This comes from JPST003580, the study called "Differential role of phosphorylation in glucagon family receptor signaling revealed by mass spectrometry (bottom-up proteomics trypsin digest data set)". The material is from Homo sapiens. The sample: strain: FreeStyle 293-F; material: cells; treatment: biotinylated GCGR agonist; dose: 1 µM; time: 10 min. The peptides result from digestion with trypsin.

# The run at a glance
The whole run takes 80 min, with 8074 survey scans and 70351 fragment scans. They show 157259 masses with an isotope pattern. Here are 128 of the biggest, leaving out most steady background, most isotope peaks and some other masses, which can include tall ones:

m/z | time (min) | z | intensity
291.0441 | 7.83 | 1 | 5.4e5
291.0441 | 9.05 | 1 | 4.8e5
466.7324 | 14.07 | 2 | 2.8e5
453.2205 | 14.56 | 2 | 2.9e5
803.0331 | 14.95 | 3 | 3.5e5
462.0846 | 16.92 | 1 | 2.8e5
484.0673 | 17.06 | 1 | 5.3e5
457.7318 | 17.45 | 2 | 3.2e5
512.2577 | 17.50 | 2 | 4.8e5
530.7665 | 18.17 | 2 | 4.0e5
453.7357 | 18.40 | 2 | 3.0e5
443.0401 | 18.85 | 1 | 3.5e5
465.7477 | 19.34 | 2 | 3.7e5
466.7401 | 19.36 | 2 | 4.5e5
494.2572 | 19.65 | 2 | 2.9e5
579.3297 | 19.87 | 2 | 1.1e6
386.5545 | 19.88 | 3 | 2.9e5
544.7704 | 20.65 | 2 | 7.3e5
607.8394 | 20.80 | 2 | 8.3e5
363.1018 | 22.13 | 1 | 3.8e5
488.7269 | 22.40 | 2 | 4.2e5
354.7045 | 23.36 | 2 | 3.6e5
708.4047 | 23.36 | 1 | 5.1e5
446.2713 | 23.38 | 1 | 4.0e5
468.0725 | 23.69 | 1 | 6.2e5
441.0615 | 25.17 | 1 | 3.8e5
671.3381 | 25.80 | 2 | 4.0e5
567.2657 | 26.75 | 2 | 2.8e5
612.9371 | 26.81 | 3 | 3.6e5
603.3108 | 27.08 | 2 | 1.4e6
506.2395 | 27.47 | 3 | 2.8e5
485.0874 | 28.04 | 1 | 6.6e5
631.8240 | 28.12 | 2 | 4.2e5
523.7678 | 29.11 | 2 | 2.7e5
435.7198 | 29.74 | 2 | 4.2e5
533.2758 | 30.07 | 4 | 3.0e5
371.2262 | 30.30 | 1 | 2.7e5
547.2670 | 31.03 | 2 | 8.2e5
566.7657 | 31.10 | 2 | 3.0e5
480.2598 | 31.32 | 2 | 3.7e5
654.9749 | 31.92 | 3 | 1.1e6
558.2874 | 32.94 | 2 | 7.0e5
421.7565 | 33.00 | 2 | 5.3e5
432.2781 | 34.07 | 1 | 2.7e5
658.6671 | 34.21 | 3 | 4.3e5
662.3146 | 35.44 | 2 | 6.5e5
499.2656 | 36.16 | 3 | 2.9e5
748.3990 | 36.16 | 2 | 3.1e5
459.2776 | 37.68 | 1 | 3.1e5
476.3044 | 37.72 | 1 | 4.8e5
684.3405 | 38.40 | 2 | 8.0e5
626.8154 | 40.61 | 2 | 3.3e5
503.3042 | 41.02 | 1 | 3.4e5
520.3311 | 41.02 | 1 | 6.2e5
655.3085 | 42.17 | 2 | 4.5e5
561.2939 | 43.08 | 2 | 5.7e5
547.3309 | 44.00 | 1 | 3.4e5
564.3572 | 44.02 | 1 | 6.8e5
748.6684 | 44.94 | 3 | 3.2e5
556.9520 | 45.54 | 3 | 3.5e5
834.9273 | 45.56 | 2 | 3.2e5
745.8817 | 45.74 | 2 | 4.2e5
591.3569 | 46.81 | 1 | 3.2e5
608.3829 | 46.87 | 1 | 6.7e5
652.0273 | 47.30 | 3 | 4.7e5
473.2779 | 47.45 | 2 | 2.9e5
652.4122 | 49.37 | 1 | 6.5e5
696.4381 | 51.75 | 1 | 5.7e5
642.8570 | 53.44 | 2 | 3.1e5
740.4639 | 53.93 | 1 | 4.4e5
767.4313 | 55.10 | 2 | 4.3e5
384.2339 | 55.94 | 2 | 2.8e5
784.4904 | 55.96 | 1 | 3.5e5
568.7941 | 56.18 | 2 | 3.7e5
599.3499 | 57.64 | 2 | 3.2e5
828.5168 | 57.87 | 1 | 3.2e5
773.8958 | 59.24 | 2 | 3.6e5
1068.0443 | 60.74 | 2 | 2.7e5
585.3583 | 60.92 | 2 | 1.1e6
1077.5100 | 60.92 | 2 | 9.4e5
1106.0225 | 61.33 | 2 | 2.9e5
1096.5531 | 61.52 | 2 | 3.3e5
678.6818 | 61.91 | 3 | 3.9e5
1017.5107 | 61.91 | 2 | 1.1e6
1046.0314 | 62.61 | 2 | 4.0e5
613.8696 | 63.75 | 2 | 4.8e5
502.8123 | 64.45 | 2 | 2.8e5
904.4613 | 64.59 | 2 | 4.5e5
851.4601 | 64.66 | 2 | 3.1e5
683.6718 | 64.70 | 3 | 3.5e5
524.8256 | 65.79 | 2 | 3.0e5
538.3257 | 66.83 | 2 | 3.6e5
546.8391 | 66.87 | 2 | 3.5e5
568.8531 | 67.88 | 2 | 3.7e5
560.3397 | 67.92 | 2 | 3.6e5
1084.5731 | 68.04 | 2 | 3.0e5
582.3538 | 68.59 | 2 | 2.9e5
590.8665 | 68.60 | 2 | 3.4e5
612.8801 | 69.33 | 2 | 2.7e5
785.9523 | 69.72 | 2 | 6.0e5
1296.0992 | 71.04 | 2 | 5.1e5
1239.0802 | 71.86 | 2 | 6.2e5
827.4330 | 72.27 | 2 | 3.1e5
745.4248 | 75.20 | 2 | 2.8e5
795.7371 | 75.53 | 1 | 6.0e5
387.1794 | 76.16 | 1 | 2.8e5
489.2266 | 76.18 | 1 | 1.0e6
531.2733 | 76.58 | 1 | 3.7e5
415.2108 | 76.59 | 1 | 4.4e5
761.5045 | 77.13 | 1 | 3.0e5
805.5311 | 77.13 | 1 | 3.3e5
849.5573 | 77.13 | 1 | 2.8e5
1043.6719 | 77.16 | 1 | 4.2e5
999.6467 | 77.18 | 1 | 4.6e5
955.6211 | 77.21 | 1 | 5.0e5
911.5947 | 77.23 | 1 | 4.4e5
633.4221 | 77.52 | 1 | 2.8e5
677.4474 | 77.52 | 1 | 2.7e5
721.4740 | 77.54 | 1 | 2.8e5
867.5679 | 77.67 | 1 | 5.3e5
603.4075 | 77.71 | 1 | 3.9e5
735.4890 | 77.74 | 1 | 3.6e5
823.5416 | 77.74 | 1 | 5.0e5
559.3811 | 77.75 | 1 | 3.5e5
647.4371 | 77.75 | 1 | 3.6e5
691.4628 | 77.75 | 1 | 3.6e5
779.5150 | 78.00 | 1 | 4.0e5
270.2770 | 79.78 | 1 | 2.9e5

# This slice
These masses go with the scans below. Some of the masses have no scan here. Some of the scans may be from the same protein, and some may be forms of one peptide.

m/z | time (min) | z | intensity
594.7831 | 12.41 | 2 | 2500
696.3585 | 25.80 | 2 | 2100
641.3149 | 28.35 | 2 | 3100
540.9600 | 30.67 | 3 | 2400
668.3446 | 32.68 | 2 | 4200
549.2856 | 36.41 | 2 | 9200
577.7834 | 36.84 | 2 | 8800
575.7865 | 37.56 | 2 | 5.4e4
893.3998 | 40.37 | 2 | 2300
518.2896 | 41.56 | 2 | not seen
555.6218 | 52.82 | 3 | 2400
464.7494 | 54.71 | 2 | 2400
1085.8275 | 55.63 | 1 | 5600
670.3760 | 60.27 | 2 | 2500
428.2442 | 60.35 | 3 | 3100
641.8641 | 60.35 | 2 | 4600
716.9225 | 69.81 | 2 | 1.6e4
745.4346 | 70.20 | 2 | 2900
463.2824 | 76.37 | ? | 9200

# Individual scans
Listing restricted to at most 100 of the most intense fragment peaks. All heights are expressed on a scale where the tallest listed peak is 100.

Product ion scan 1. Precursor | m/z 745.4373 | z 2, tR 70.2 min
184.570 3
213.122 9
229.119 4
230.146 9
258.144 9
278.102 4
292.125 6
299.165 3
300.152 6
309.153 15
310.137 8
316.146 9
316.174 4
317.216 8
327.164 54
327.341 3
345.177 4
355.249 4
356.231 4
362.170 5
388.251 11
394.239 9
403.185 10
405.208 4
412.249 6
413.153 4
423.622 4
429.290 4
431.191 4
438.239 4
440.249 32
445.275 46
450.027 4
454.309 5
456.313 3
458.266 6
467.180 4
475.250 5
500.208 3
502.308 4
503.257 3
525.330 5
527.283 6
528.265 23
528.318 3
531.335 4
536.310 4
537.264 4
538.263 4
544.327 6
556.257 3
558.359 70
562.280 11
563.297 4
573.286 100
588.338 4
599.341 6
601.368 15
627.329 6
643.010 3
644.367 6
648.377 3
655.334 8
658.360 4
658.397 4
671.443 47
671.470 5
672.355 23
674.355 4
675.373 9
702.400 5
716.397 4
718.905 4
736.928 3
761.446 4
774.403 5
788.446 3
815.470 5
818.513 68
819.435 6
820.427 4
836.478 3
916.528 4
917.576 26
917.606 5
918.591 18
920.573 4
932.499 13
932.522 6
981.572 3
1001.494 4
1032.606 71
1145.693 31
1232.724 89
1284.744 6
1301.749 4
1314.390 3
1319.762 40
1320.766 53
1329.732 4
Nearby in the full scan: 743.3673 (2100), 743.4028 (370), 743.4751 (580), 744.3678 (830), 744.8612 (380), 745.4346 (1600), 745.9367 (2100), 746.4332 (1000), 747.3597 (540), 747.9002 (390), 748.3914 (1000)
Peak annotations:
229.12,int(LD)
230.15,a(2)
258.14,b(2)
317.22,y(3)
327.16,b(3)-18
345.18,b(3)
362.17,int(DVF)
388.25,y(4)
440.25,b(4)-18
445.28,y(5)
458.27,b(4)
558.36,y(6)
573.29,b(5)
671.44,y(7)
672.36,b(6)
736.93,precursor-17^2
818.51,y(8)
819.44,b(7)
917.58,y(9)
932.50,b(8)
1032.61,y(10)
1145.69,y(11)
1232.72,y(12)
1301.75,y(13)-18
1319.76,y(13)
1320.77,y(13) M+1
Match: [Carbamidomethyl]-LSSLDVFIIGAVAK
P(correct): 0.85

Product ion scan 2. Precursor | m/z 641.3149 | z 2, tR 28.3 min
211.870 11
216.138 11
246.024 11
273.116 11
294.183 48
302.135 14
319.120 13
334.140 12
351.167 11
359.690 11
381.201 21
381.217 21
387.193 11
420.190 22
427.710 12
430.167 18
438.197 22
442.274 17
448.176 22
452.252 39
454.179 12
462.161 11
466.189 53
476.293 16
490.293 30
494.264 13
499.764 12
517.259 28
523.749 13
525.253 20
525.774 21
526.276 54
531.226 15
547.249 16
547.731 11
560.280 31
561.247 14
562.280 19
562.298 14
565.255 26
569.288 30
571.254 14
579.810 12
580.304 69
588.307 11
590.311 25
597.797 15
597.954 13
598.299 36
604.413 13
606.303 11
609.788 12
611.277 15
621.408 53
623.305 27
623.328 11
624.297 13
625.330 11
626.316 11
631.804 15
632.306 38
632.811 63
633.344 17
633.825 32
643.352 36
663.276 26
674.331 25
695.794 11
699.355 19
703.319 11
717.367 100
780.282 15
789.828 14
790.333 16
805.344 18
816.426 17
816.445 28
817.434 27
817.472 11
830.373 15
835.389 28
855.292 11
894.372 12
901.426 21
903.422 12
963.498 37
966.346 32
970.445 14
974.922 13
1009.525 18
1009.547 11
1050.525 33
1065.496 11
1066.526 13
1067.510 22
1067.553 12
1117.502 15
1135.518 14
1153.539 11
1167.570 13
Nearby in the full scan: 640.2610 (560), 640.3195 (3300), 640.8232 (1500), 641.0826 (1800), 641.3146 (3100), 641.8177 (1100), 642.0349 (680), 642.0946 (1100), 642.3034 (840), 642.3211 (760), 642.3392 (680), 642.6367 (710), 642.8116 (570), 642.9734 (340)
Peak annotations:
294.18,y(2)
319.12,b(4)
381.22,y(3)
438.20,a(5)
448.18,b(5)-18
452.25,y(4)
466.19,b(5)
517.26,y(9)-17^2
525.77,y(9)^2
547.25,b(6)-18
560.28,y(10)-18^2
562.30,y(5)-18
565.26,b(6)
569.29,y(10)^2
580.30,y(5)
597.80,y(11)^2
632.31,precursor-18^2
632.81,precursor-17^2
699.36,y(6)-18
717.37,y(6)
816.45,y(7)
830.37,b(8)
901.43,b(9)
963.50,y(8)
970.45,b(10)-18
1050.53,y(9)
1117.50,b(11)-18
1135.52,b(11)
Match: SGSSFVHQASFK
P(correct): 0.99

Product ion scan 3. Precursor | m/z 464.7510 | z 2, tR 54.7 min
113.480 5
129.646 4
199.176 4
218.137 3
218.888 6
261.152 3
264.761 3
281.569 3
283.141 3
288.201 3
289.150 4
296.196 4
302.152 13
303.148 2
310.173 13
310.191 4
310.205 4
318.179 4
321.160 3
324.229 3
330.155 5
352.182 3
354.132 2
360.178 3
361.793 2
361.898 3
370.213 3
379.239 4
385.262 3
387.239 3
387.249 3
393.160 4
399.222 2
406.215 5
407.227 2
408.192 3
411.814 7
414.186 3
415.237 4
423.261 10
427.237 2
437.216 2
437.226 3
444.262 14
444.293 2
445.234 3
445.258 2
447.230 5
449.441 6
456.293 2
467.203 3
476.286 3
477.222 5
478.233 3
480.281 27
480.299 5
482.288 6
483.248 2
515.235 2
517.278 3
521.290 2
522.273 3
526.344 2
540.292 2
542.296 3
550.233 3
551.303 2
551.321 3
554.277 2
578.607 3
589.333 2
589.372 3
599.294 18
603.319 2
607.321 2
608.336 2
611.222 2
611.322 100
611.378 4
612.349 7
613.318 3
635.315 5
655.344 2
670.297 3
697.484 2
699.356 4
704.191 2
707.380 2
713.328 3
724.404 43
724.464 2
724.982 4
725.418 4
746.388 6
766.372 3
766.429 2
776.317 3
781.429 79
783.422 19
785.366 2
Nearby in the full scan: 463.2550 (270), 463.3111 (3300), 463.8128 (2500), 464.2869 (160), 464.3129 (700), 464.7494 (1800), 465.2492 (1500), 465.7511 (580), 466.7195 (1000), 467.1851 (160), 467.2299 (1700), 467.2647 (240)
Peak annotations:
302.15,int(GIM)
310.17,y(2)
318.18,b(3)
415.24,int(IMGL)
423.26,y(3)
480.28,y(4)
611.32,y(5)
707.38,y(6)-17
724.40,y(6)
781.43,y(7)
Match: FGIMGLYK
P(correct): 0.99

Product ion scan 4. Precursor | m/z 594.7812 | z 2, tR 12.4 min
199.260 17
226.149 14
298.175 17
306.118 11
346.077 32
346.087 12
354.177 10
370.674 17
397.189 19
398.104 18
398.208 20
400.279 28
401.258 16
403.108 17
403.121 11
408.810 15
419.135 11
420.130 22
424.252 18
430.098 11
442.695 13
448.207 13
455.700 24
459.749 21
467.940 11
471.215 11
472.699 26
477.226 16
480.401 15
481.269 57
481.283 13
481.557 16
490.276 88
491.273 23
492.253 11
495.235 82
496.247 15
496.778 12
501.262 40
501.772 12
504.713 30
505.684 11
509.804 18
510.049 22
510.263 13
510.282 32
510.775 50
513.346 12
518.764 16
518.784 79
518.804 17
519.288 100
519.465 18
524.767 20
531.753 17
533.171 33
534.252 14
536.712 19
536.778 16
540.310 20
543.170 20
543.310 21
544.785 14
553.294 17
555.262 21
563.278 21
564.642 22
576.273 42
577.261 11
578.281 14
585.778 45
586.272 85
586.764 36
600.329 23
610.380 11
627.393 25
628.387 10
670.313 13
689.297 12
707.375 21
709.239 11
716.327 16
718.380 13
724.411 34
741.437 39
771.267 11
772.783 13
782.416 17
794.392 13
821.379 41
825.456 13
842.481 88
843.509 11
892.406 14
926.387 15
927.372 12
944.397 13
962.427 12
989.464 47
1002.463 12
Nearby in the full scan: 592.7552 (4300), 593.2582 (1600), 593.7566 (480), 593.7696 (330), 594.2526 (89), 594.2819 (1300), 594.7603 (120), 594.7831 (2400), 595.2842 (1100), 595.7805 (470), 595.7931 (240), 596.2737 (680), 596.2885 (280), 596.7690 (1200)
Peak annotations:
495.24,y(11)^2
576.27,y(6)
585.78,precursor-18^2
586.27,precursor-17^2
670.31,b(8)
716.33,y(8)-18
821.38,y(9)
892.41,y(10)
989.46,y(11)
Match: [Carbamidomethyl]-AAPASSAGASDAR
P(correct): 0.70

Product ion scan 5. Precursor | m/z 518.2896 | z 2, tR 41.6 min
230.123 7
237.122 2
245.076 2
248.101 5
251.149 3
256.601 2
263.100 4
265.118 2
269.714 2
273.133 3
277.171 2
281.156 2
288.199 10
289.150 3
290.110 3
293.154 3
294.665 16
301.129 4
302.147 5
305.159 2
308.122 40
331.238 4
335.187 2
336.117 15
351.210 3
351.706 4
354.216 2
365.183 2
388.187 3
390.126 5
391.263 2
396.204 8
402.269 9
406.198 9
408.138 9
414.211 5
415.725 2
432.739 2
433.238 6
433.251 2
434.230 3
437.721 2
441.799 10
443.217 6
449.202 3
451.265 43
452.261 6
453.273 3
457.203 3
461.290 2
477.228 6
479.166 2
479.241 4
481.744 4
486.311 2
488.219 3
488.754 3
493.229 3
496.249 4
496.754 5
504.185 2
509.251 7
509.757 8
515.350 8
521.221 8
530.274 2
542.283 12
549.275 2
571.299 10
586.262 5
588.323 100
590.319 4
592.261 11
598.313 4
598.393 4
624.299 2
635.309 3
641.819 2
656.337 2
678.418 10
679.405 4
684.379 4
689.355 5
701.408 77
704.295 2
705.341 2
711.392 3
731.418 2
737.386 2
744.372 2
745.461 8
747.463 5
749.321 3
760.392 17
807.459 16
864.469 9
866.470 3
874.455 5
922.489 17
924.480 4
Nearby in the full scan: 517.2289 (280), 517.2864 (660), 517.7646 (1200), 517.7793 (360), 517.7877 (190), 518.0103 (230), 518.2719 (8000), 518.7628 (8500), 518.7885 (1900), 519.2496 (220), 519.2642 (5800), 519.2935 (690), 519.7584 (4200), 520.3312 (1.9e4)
Peak annotations:
331.24,y(3)
402.27,y(4)
493.23,a(4)
515.35,y(5)
521.22,b(4)
678.42,y(6)
705.34,b(6)
807.46,y(7)
922.49,y(8)
Match: LDEYIAIAK
P(correct): 0.90
Another precursor seems to contribute: QFAFVHMR/2 at m/z 518.26, with y(3) 443.22, y(4) 542.28, y(5) 689.36, y(6) 760.39

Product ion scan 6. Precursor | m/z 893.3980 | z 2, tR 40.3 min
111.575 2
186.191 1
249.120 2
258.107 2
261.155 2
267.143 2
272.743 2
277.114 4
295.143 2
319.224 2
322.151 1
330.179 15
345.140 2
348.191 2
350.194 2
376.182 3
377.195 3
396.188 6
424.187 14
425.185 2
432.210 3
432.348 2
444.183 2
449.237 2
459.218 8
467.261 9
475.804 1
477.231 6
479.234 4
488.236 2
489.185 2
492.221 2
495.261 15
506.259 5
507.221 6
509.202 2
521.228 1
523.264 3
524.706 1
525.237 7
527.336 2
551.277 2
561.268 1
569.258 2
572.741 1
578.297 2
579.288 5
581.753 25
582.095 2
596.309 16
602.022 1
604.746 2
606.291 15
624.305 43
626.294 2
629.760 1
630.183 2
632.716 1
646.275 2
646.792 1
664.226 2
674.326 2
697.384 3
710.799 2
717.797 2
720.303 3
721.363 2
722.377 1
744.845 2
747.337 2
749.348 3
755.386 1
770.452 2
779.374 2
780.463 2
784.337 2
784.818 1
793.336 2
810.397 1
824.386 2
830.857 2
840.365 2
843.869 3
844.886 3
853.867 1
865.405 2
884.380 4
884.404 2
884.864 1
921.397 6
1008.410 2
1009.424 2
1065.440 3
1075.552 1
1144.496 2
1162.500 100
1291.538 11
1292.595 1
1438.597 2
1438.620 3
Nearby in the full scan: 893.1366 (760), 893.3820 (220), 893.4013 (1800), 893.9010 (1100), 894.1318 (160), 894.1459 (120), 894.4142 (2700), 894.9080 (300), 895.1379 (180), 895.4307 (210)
Peak annotations:
261.16,y(2)
295.14,int(FF)
330.18,b(3)-18
348.19,b(3)
424.19,int(FFE)
432.21,y(4)-17
449.24,y(4)
495.26,b(4)
506.26,y(5)
524.71,y(11)-17^2
525.24,int(TFFE)
572.74,y(12)-18^2
581.75,y(12)^2
596.31,a(5)
606.29,b(5)-18
624.31,b(5)
646.28,y(13)^2
710.80,y(14)-18^2
721.36,b(6)
749.35,y(7)
784.34,y(15)-18^2
784.82,y(15)-17^2
793.34,y(15)^2
843.87,y(16)^2
865.41,b(8)
884.40,precursor-18^2
921.40,y(9)
1008.41,y(10)
1065.44,y(11)
1144.50,y(12)-18
1162.50,y(12)
1291.54,y(13)
1438.60,y(14)
1438.62,b(14)
Match: VTFFEPGSGDENGTSNK
P(correct): 0.99

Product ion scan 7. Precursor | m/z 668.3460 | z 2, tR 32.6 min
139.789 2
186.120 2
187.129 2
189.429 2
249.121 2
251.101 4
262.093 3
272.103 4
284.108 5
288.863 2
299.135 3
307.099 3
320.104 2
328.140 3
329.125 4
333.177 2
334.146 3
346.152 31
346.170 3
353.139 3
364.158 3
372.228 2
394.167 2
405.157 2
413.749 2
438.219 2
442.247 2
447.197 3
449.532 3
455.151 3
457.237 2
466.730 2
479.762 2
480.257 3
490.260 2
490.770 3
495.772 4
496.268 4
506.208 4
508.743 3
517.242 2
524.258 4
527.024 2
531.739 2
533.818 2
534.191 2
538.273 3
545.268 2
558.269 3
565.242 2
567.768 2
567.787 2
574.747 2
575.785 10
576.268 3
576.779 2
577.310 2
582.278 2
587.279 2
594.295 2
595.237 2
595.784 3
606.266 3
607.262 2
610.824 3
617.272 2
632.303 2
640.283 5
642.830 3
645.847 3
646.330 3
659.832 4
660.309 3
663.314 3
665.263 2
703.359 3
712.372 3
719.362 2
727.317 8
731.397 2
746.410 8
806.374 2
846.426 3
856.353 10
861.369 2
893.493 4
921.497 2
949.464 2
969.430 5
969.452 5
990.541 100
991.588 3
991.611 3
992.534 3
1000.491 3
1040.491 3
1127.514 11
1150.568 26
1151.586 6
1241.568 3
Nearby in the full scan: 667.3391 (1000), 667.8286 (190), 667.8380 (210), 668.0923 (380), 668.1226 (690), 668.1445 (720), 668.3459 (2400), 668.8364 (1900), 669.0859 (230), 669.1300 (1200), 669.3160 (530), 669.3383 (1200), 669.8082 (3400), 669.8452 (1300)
Peak annotations:
186.12,b(1)
249.12,int(FT)
328.14,b(2)-18
329.13,b(2)-17
346.15,b(2)
346.17,b(5)^2
405.16,int(C[Carbamidomethyl]PF)
495.77,y(9)^2
506.21,int(C[Carbamidomethyl]PFT)
517.24,int(PFTGN)
575.79,y(10)^2
659.83,precursor-17^2
746.41,y(7)
893.49,y(8)
990.54,y(9)
1150.57,y(10)
Match: [Carbamidomethyl]-KC[Carbamidomethyl]PFTGNVSIR
P(correct): 0.75
Lower-ranked matches: K[Carbamidomethyl]C[Carbamidomethyl]PFTGNVSIR - 0.15
These differ only in where the modification sits.

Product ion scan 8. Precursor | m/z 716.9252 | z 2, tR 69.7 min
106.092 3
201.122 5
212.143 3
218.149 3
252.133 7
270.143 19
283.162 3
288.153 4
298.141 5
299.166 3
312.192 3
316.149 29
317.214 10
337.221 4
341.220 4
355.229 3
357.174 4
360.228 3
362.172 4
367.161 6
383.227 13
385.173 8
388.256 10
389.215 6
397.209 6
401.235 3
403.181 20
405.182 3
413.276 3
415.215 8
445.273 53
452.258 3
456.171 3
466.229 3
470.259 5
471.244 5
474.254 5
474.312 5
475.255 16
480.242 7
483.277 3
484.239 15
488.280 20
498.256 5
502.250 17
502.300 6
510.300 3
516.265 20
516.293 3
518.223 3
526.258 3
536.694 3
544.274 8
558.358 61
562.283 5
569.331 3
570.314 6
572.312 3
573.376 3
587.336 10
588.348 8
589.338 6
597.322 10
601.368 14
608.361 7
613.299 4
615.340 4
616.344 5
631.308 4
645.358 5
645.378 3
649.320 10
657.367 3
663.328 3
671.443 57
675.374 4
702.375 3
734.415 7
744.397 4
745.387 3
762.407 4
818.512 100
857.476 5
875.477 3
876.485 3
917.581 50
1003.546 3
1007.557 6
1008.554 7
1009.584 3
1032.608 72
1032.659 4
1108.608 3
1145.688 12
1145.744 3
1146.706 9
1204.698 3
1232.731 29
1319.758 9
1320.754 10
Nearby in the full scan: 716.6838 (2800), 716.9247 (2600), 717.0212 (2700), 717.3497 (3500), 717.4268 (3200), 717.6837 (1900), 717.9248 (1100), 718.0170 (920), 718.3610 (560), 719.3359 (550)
Compared with scan 1, this peptide measures about 57.02 Da lighter. The peaks in common include scan 1's y(6), y(7), y(8), y(9), y(10), y(11), y(12) and y(13). Moved by the same mass: that scan's b(2) to 201.12, b(3) to 288.15, b(4) to 401.24, b(5) to 516.27, b(6) to 615.34.
Peak annotations:
201.12,b(2)
218.15,y(2)
270.14,b(3)-18
288.15,b(3)
298.14,int(SLD-18)
316.15,int(SLD)
317.21,y(3)
360.23,int(VFI)
362.17,int(DVF)
383.23,b(4)-18
388.26,y(4)
401.24,b(4)
403.18,int(SSLD)
415.22,int(SLDV)
445.27,y(5)
475.26,int(LDVF)
498.26,b(5)-18
516.27,b(5)
558.36,y(6)
587.34,a(6)
597.32,b(6)-18
608.36,y(12)-17^2
615.34,b(6)
671.44,y(7)
744.40,b(7)-18
762.41,b(7)
818.51,y(8)
857.48,b(8)-18
875.48,b(8)
876.49,b(8) M+1
917.58,y(9)
1032.61,y(10)
1145.69,y(11)
1232.73,y(12)
1319.76,y(13)
1320.75,y(13) M+1
Match: LSSLDVFIIGAVAK
P(correct): 0.99

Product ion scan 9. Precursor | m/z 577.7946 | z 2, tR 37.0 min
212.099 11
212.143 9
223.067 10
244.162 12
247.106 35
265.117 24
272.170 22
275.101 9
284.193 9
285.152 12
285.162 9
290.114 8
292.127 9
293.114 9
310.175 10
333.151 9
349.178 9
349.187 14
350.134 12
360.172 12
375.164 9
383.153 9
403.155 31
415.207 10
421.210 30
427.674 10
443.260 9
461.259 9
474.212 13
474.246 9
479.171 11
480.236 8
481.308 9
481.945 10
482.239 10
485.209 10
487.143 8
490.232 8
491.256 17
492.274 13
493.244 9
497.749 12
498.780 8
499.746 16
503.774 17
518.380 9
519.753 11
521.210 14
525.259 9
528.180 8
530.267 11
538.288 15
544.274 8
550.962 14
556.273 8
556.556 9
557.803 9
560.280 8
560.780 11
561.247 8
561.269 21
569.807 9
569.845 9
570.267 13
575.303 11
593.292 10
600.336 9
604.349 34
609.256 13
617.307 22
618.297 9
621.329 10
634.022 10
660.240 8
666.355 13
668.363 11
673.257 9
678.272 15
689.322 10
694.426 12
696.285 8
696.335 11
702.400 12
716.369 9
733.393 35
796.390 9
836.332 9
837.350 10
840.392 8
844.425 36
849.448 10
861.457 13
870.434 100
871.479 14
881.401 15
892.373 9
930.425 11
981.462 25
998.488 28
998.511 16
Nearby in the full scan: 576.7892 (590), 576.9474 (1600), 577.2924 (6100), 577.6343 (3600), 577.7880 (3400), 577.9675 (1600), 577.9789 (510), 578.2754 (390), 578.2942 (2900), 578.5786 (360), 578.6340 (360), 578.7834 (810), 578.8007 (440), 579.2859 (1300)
Peak annotations:
285.15,b(2)
310.18,y(2)
333.15,int(QGF)
421.21,y(3)-18
499.75,y(8)^2
538.29,y(4)
617.31,b(5)
666.36,y(5)
716.37,b(6)
796.39,y(6)-17
870.43,y(7)
981.46,y(8)-17
998.49,y(8)
Match: [Carbamidomethyl]-VQGFQVEYK
P(correct): 0.90

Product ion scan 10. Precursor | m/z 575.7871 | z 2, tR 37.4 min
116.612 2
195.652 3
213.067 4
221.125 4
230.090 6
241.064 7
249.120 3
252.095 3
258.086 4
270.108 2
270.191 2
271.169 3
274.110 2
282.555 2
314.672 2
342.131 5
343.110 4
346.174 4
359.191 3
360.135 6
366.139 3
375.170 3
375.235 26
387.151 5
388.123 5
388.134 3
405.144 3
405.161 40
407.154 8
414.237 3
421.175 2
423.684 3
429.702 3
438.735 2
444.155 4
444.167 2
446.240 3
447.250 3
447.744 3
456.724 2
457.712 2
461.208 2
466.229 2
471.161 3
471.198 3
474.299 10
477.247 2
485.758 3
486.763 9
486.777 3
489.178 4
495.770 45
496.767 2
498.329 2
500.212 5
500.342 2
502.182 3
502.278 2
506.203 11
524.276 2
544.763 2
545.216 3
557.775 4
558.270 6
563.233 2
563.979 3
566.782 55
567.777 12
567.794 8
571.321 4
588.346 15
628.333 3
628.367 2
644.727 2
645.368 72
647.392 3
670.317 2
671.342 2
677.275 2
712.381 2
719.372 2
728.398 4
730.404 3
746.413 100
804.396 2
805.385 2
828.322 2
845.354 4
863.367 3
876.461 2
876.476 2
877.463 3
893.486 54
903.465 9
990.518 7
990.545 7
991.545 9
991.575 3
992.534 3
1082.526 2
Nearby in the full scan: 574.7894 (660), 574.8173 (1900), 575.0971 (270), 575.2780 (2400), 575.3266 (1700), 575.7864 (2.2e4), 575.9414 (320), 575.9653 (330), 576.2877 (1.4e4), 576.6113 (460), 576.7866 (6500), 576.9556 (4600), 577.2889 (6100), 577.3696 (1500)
Peak annotations:
258.09,b(2)
270.19,y(2)-18
314.67,y(6)-17^2
346.17,int(PFT)
375.24,y(3)
387.15,b(3)-18
405.16,b(3)
414.24,int(NVSI)
438.74,y(8)-17^2
447.25,y(8)^2
474.30,y(4)
486.76,y(9)-18^2
495.77,y(9)^2
506.20,b(4)
545.22,b(5)-18
563.23,b(5)
566.78,precursor-18^2
571.32,y(5)-17
588.35,y(5)
628.33,y(6)-17
645.37,y(6)
677.28,b(6)
728.40,y(7)-18
746.41,y(7)
845.35,b(8)-18
863.37,b(8)
876.46,y(8)-17
893.49,y(8)
990.55,y(9)
Match: C[Carbamidomethyl]PFTGNVSIR
P(correct): 0.99

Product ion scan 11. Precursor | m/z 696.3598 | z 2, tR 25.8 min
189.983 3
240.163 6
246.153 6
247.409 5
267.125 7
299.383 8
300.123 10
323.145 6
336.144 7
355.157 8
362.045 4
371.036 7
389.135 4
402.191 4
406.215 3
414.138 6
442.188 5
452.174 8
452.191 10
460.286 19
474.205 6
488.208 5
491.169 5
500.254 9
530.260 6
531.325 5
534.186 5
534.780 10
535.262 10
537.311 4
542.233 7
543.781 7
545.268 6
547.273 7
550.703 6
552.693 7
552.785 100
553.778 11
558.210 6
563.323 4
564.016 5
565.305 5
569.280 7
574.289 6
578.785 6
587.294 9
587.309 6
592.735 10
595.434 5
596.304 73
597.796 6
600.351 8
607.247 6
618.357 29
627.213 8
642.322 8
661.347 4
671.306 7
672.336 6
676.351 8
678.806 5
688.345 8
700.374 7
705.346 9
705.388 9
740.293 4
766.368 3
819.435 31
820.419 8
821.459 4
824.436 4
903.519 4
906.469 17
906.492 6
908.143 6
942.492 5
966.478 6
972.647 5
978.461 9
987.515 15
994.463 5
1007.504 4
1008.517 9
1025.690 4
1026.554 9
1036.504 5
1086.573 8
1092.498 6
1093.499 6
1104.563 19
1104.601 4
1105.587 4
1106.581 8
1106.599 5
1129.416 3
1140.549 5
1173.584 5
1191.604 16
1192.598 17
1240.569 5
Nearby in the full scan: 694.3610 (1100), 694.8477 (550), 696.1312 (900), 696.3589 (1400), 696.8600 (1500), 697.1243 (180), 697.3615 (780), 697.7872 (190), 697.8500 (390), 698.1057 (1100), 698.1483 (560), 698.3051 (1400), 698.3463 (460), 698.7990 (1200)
Peak annotations:
246.15,y(2)
460.29,y(4)
531.33,y(5)
543.78,y(11)-18^2
552.79,y(11)^2
587.29,y(12)-18^2
596.30,y(12)^2
600.35,y(6)-18
618.36,y(6)
705.39,y(7)
819.44,y(8)
906.47,y(9)
1007.50,y(10)
1086.57,y(11)-18
1104.56,y(11)
1173.58,y(12)-18
1191.60,y(12)
1192.60,y(12) M+1
Match: SISPTSNSSATIAR
P(correct): 0.99

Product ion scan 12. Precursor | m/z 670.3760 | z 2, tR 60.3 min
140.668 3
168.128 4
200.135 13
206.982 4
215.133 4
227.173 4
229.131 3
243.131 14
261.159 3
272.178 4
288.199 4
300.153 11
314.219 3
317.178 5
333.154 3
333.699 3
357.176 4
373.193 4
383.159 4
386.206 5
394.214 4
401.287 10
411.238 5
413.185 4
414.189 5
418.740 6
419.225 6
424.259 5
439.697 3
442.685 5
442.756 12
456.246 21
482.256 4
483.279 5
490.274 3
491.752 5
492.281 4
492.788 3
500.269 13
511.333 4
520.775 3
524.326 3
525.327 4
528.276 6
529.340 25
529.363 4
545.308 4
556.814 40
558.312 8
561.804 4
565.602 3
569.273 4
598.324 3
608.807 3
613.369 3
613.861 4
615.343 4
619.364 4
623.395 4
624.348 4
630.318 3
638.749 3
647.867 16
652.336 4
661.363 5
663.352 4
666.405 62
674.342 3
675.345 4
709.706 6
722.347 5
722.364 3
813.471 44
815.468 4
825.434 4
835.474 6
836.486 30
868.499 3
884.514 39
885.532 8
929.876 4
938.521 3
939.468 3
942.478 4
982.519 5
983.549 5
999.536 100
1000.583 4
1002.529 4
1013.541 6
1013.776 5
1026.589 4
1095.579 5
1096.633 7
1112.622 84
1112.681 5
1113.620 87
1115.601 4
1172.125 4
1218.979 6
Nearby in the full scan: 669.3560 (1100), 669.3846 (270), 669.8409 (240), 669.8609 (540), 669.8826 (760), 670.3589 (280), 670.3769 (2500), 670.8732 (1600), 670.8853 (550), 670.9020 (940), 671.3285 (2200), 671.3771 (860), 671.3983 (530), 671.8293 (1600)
Peak annotations:
227.17,int(II)
288.20,y(2)
300.15,int(IDA)
401.29,y(3)
442.76,y(7)^2
456.25,b(4)
491.75,y(8)-17^2
500.27,y(8)^2
511.33,y(4)-18
529.34,y(4)
556.81,y(9)^2
661.36,precursor-18^2
666.41,y(5)
674.34,b(6)
813.47,y(6)
884.51,y(7)
939.47,b(8)
982.52,y(8)-17
999.54,y(8)
1112.62,y(9)
1113.62,y(9) M+1
Match: [Carbamidomethyl]-GIIDAFHQIIR
P(correct): 0.70

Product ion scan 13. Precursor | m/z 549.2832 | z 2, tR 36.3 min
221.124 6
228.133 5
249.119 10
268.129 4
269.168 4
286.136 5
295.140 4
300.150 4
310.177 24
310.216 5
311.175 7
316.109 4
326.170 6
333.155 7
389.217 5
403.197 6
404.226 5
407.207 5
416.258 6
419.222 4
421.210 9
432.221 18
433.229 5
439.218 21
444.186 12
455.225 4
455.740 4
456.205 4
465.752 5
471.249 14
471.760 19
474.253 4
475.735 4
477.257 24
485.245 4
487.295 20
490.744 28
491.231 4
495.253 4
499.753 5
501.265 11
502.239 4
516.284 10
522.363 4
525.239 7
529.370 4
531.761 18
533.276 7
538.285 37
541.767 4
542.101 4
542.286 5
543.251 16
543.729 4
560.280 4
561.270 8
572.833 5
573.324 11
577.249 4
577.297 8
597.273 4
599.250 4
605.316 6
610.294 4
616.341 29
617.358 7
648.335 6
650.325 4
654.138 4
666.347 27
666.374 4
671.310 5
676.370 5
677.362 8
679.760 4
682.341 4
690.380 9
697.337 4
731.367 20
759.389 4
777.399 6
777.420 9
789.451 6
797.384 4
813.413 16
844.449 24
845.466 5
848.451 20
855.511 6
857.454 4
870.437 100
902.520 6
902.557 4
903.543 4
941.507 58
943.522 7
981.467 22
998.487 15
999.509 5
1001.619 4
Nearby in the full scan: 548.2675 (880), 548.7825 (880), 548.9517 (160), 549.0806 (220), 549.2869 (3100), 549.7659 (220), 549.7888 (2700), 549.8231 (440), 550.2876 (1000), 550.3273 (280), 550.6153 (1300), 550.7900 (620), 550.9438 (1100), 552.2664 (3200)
Against scan 9, the neutral mass is about 57.02 Da lighter. Shared peaks include scan 9's y(2), y(4), y(5), y(7), y(8) and y(8)^2. Moved by the same mass: that scan's b(2) to 228.13, b(5) to 560.28.
Peak annotations:
228.13,b(2)
268.13,b(3)-17
310.18,y(2)
333.16,int(QGF)
404.23,a(4)
407.21,y(6)^2
421.21,y(3)-18
432.22,b(4)
439.22,y(3)
490.74,y(8)-18^2
491.23,y(8)-17^2
499.75,y(8)^2
538.29,y(4)
543.25,b(5)-17
560.28,b(5)
648.34,y(5)-18
666.35,y(5)
813.41,y(6)
870.44,y(7)
981.47,y(8)-17
998.49,y(8)
Match: VQGFQVEYK
P(correct): 0.99

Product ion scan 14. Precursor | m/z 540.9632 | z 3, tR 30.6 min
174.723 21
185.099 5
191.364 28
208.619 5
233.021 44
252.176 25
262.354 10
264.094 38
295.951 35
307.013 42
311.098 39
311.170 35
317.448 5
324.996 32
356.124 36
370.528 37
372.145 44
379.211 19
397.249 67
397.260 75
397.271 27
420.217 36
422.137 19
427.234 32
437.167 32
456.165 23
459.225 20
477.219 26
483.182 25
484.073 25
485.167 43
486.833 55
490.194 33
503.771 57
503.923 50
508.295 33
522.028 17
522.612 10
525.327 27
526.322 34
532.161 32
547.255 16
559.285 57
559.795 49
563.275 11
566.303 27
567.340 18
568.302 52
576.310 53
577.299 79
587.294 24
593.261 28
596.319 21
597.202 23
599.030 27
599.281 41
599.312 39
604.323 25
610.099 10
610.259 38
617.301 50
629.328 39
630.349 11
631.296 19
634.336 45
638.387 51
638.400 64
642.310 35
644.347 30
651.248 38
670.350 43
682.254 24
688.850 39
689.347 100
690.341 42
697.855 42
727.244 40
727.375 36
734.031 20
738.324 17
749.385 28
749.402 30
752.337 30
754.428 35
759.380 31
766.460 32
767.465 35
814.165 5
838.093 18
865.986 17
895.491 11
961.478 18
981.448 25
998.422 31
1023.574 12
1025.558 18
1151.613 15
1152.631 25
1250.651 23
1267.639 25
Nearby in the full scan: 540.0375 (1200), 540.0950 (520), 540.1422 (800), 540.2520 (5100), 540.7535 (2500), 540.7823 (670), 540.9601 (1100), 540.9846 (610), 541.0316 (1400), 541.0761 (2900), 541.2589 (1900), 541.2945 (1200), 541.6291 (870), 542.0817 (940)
Peak annotations:
397.26,y(3)
503.77,y(8)-17^2
508.30,y(4)-17
576.31,y(9)^2
638.40,y(5)
688.85,y(11)-18^2
689.35,y(11)-17^2
697.86,y(11)^2
766.46,y(6)
895.49,y(7)
1023.57,y(8)
1151.61,y(9)
Match: LIQDQQEQIQHLK
P(correct): 0.99

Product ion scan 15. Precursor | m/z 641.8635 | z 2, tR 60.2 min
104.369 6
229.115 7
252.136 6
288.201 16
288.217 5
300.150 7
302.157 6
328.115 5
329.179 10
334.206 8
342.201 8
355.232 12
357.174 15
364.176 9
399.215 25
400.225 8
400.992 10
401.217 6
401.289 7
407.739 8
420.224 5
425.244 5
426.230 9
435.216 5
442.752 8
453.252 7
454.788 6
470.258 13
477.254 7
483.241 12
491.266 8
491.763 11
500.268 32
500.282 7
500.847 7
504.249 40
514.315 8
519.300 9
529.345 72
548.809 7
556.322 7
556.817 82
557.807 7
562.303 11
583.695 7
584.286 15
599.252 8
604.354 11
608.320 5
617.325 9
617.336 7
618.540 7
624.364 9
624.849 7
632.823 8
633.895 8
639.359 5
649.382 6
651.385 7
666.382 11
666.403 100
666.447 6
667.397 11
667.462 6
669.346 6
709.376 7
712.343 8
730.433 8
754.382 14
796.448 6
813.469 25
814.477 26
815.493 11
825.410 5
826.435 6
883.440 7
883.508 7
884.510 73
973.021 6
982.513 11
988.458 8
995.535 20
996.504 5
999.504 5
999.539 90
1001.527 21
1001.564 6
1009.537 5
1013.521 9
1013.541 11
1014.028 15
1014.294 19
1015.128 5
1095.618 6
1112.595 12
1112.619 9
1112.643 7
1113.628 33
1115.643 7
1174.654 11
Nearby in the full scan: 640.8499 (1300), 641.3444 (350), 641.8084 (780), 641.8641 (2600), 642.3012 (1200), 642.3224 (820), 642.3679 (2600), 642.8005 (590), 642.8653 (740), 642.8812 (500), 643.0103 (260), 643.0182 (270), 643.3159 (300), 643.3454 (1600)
Peak annotations:
288.20,y(2)
342.20,int(IID)
355.23,int(QII)
401.29,y(3)
442.75,y(7)^2
470.26,b(5)
491.27,y(8)-18^2
491.76,y(8)-17^2
500.27,y(8)^2
529.35,y(4)
556.82,y(9)^2
604.35,y(10)-18^2
617.33,b(6)
649.38,y(5)-17
666.40,y(5)
754.38,b(7)
796.45,y(6)-17
813.47,y(6)
814.48,y(6) M+1
884.51,y(7)
982.51,y(8)-17
995.54,b(9)
999.54,y(8)
1112.62,y(9)
Match: GIIDAFHQIIR
P(correct): 0.99

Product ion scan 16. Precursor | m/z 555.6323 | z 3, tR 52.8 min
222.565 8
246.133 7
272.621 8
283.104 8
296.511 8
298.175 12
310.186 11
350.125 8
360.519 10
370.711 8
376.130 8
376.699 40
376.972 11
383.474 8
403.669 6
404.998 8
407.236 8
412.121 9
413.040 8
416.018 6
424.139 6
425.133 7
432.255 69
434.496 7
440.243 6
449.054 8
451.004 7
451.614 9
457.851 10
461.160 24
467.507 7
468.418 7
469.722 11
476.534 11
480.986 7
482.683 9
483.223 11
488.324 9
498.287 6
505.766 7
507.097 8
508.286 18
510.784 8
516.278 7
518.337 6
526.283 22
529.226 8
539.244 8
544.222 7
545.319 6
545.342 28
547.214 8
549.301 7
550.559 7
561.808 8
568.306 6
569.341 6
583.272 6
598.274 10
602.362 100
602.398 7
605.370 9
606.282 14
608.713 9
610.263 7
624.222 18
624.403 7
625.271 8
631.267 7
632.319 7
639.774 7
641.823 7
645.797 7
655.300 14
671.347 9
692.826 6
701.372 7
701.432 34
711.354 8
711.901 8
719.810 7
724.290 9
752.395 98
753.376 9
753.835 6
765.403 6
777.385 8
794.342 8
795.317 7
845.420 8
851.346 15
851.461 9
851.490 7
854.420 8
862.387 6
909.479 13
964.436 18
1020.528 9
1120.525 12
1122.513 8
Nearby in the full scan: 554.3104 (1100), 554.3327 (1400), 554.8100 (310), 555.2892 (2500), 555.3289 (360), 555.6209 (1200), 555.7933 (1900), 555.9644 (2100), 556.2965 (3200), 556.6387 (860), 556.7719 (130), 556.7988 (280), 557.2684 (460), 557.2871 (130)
Peak annotations:
432.26,y(4)
461.16,b(3)
545.34,y(5)
602.36,y(6)
624.22,b(4)
701.43,y(7)
851.35,b(7)
964.44,b(8)
1120.53,b(10)
Match: YC[Carbamidomethyl]HYVAGLVGIGLSR
P(correct): 0.90

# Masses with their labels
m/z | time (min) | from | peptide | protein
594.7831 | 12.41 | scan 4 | [Carbamidomethyl]-AAPASSAGASDAR (uncertain) | LPCAT1, if the peptide is right
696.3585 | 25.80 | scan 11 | SISPTSNSSATIAR | STAU2
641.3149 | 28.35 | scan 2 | SGSSFVHQASFK | RANBP2
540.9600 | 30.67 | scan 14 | LIQDQQEQIQHLK | RAD50
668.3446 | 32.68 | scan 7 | [Carbamidomethyl]-KC[Carbamidomethyl]PFTGNVSIR (site uncertain) | RPS11
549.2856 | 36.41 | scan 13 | VQGFQVEYK | STAU1
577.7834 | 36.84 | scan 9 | [Carbamidomethyl]-VQGFQVEYK | STAU1
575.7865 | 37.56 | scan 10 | C[Carbamidomethyl]PFTGNVSIR | RPS11
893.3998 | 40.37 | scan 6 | VTFFEPGSGDENGTSNK | STAU1
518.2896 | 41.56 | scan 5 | LDEYIAIAK | RCOR1 (or a close relative)
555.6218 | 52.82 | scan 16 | YC[Carbamidomethyl]HYVAGLVGIGLSR | FDFT1
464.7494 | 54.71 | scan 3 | FGIMGLYK | SLC25A17
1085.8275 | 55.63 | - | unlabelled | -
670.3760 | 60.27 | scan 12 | [Carbamidomethyl]-GIIDAFHQIIR (uncertain) | SLC25A17, if the peptide is right
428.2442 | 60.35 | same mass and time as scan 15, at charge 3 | GIIDAFHQIIR | SLC25A17
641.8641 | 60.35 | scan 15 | GIIDAFHQIIR | SLC25A17
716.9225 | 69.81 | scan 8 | LSSLDVFIIGAVAK | SLC25A17
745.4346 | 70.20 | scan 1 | [Carbamidomethyl]-LSSLDVFIIGAVAK | SLC25A17
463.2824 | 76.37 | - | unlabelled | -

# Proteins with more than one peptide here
- Scans 1, 3, 8 and 15: 3 peptides of Peroxisomal membrane protein PMP34 (SLC25A17, O43808). These scans cover residues 148-158, 200-213 and 261-268 of its 307 residues. Scan 12 may belong here too.
- Scans 6, 9 and 13: 2 peptides of Double-stranded RNA-binding protein Staufen homolog 1 (STAU1, O95793). These scans cover residues 383-399 and 499-507 of its 577 residues.
- Scans 7 and 10: 2 peptides of Small ribosomal subunit protein uS17 (RPS11, P62280). These scans cover residues 59-69 of its 158 residues.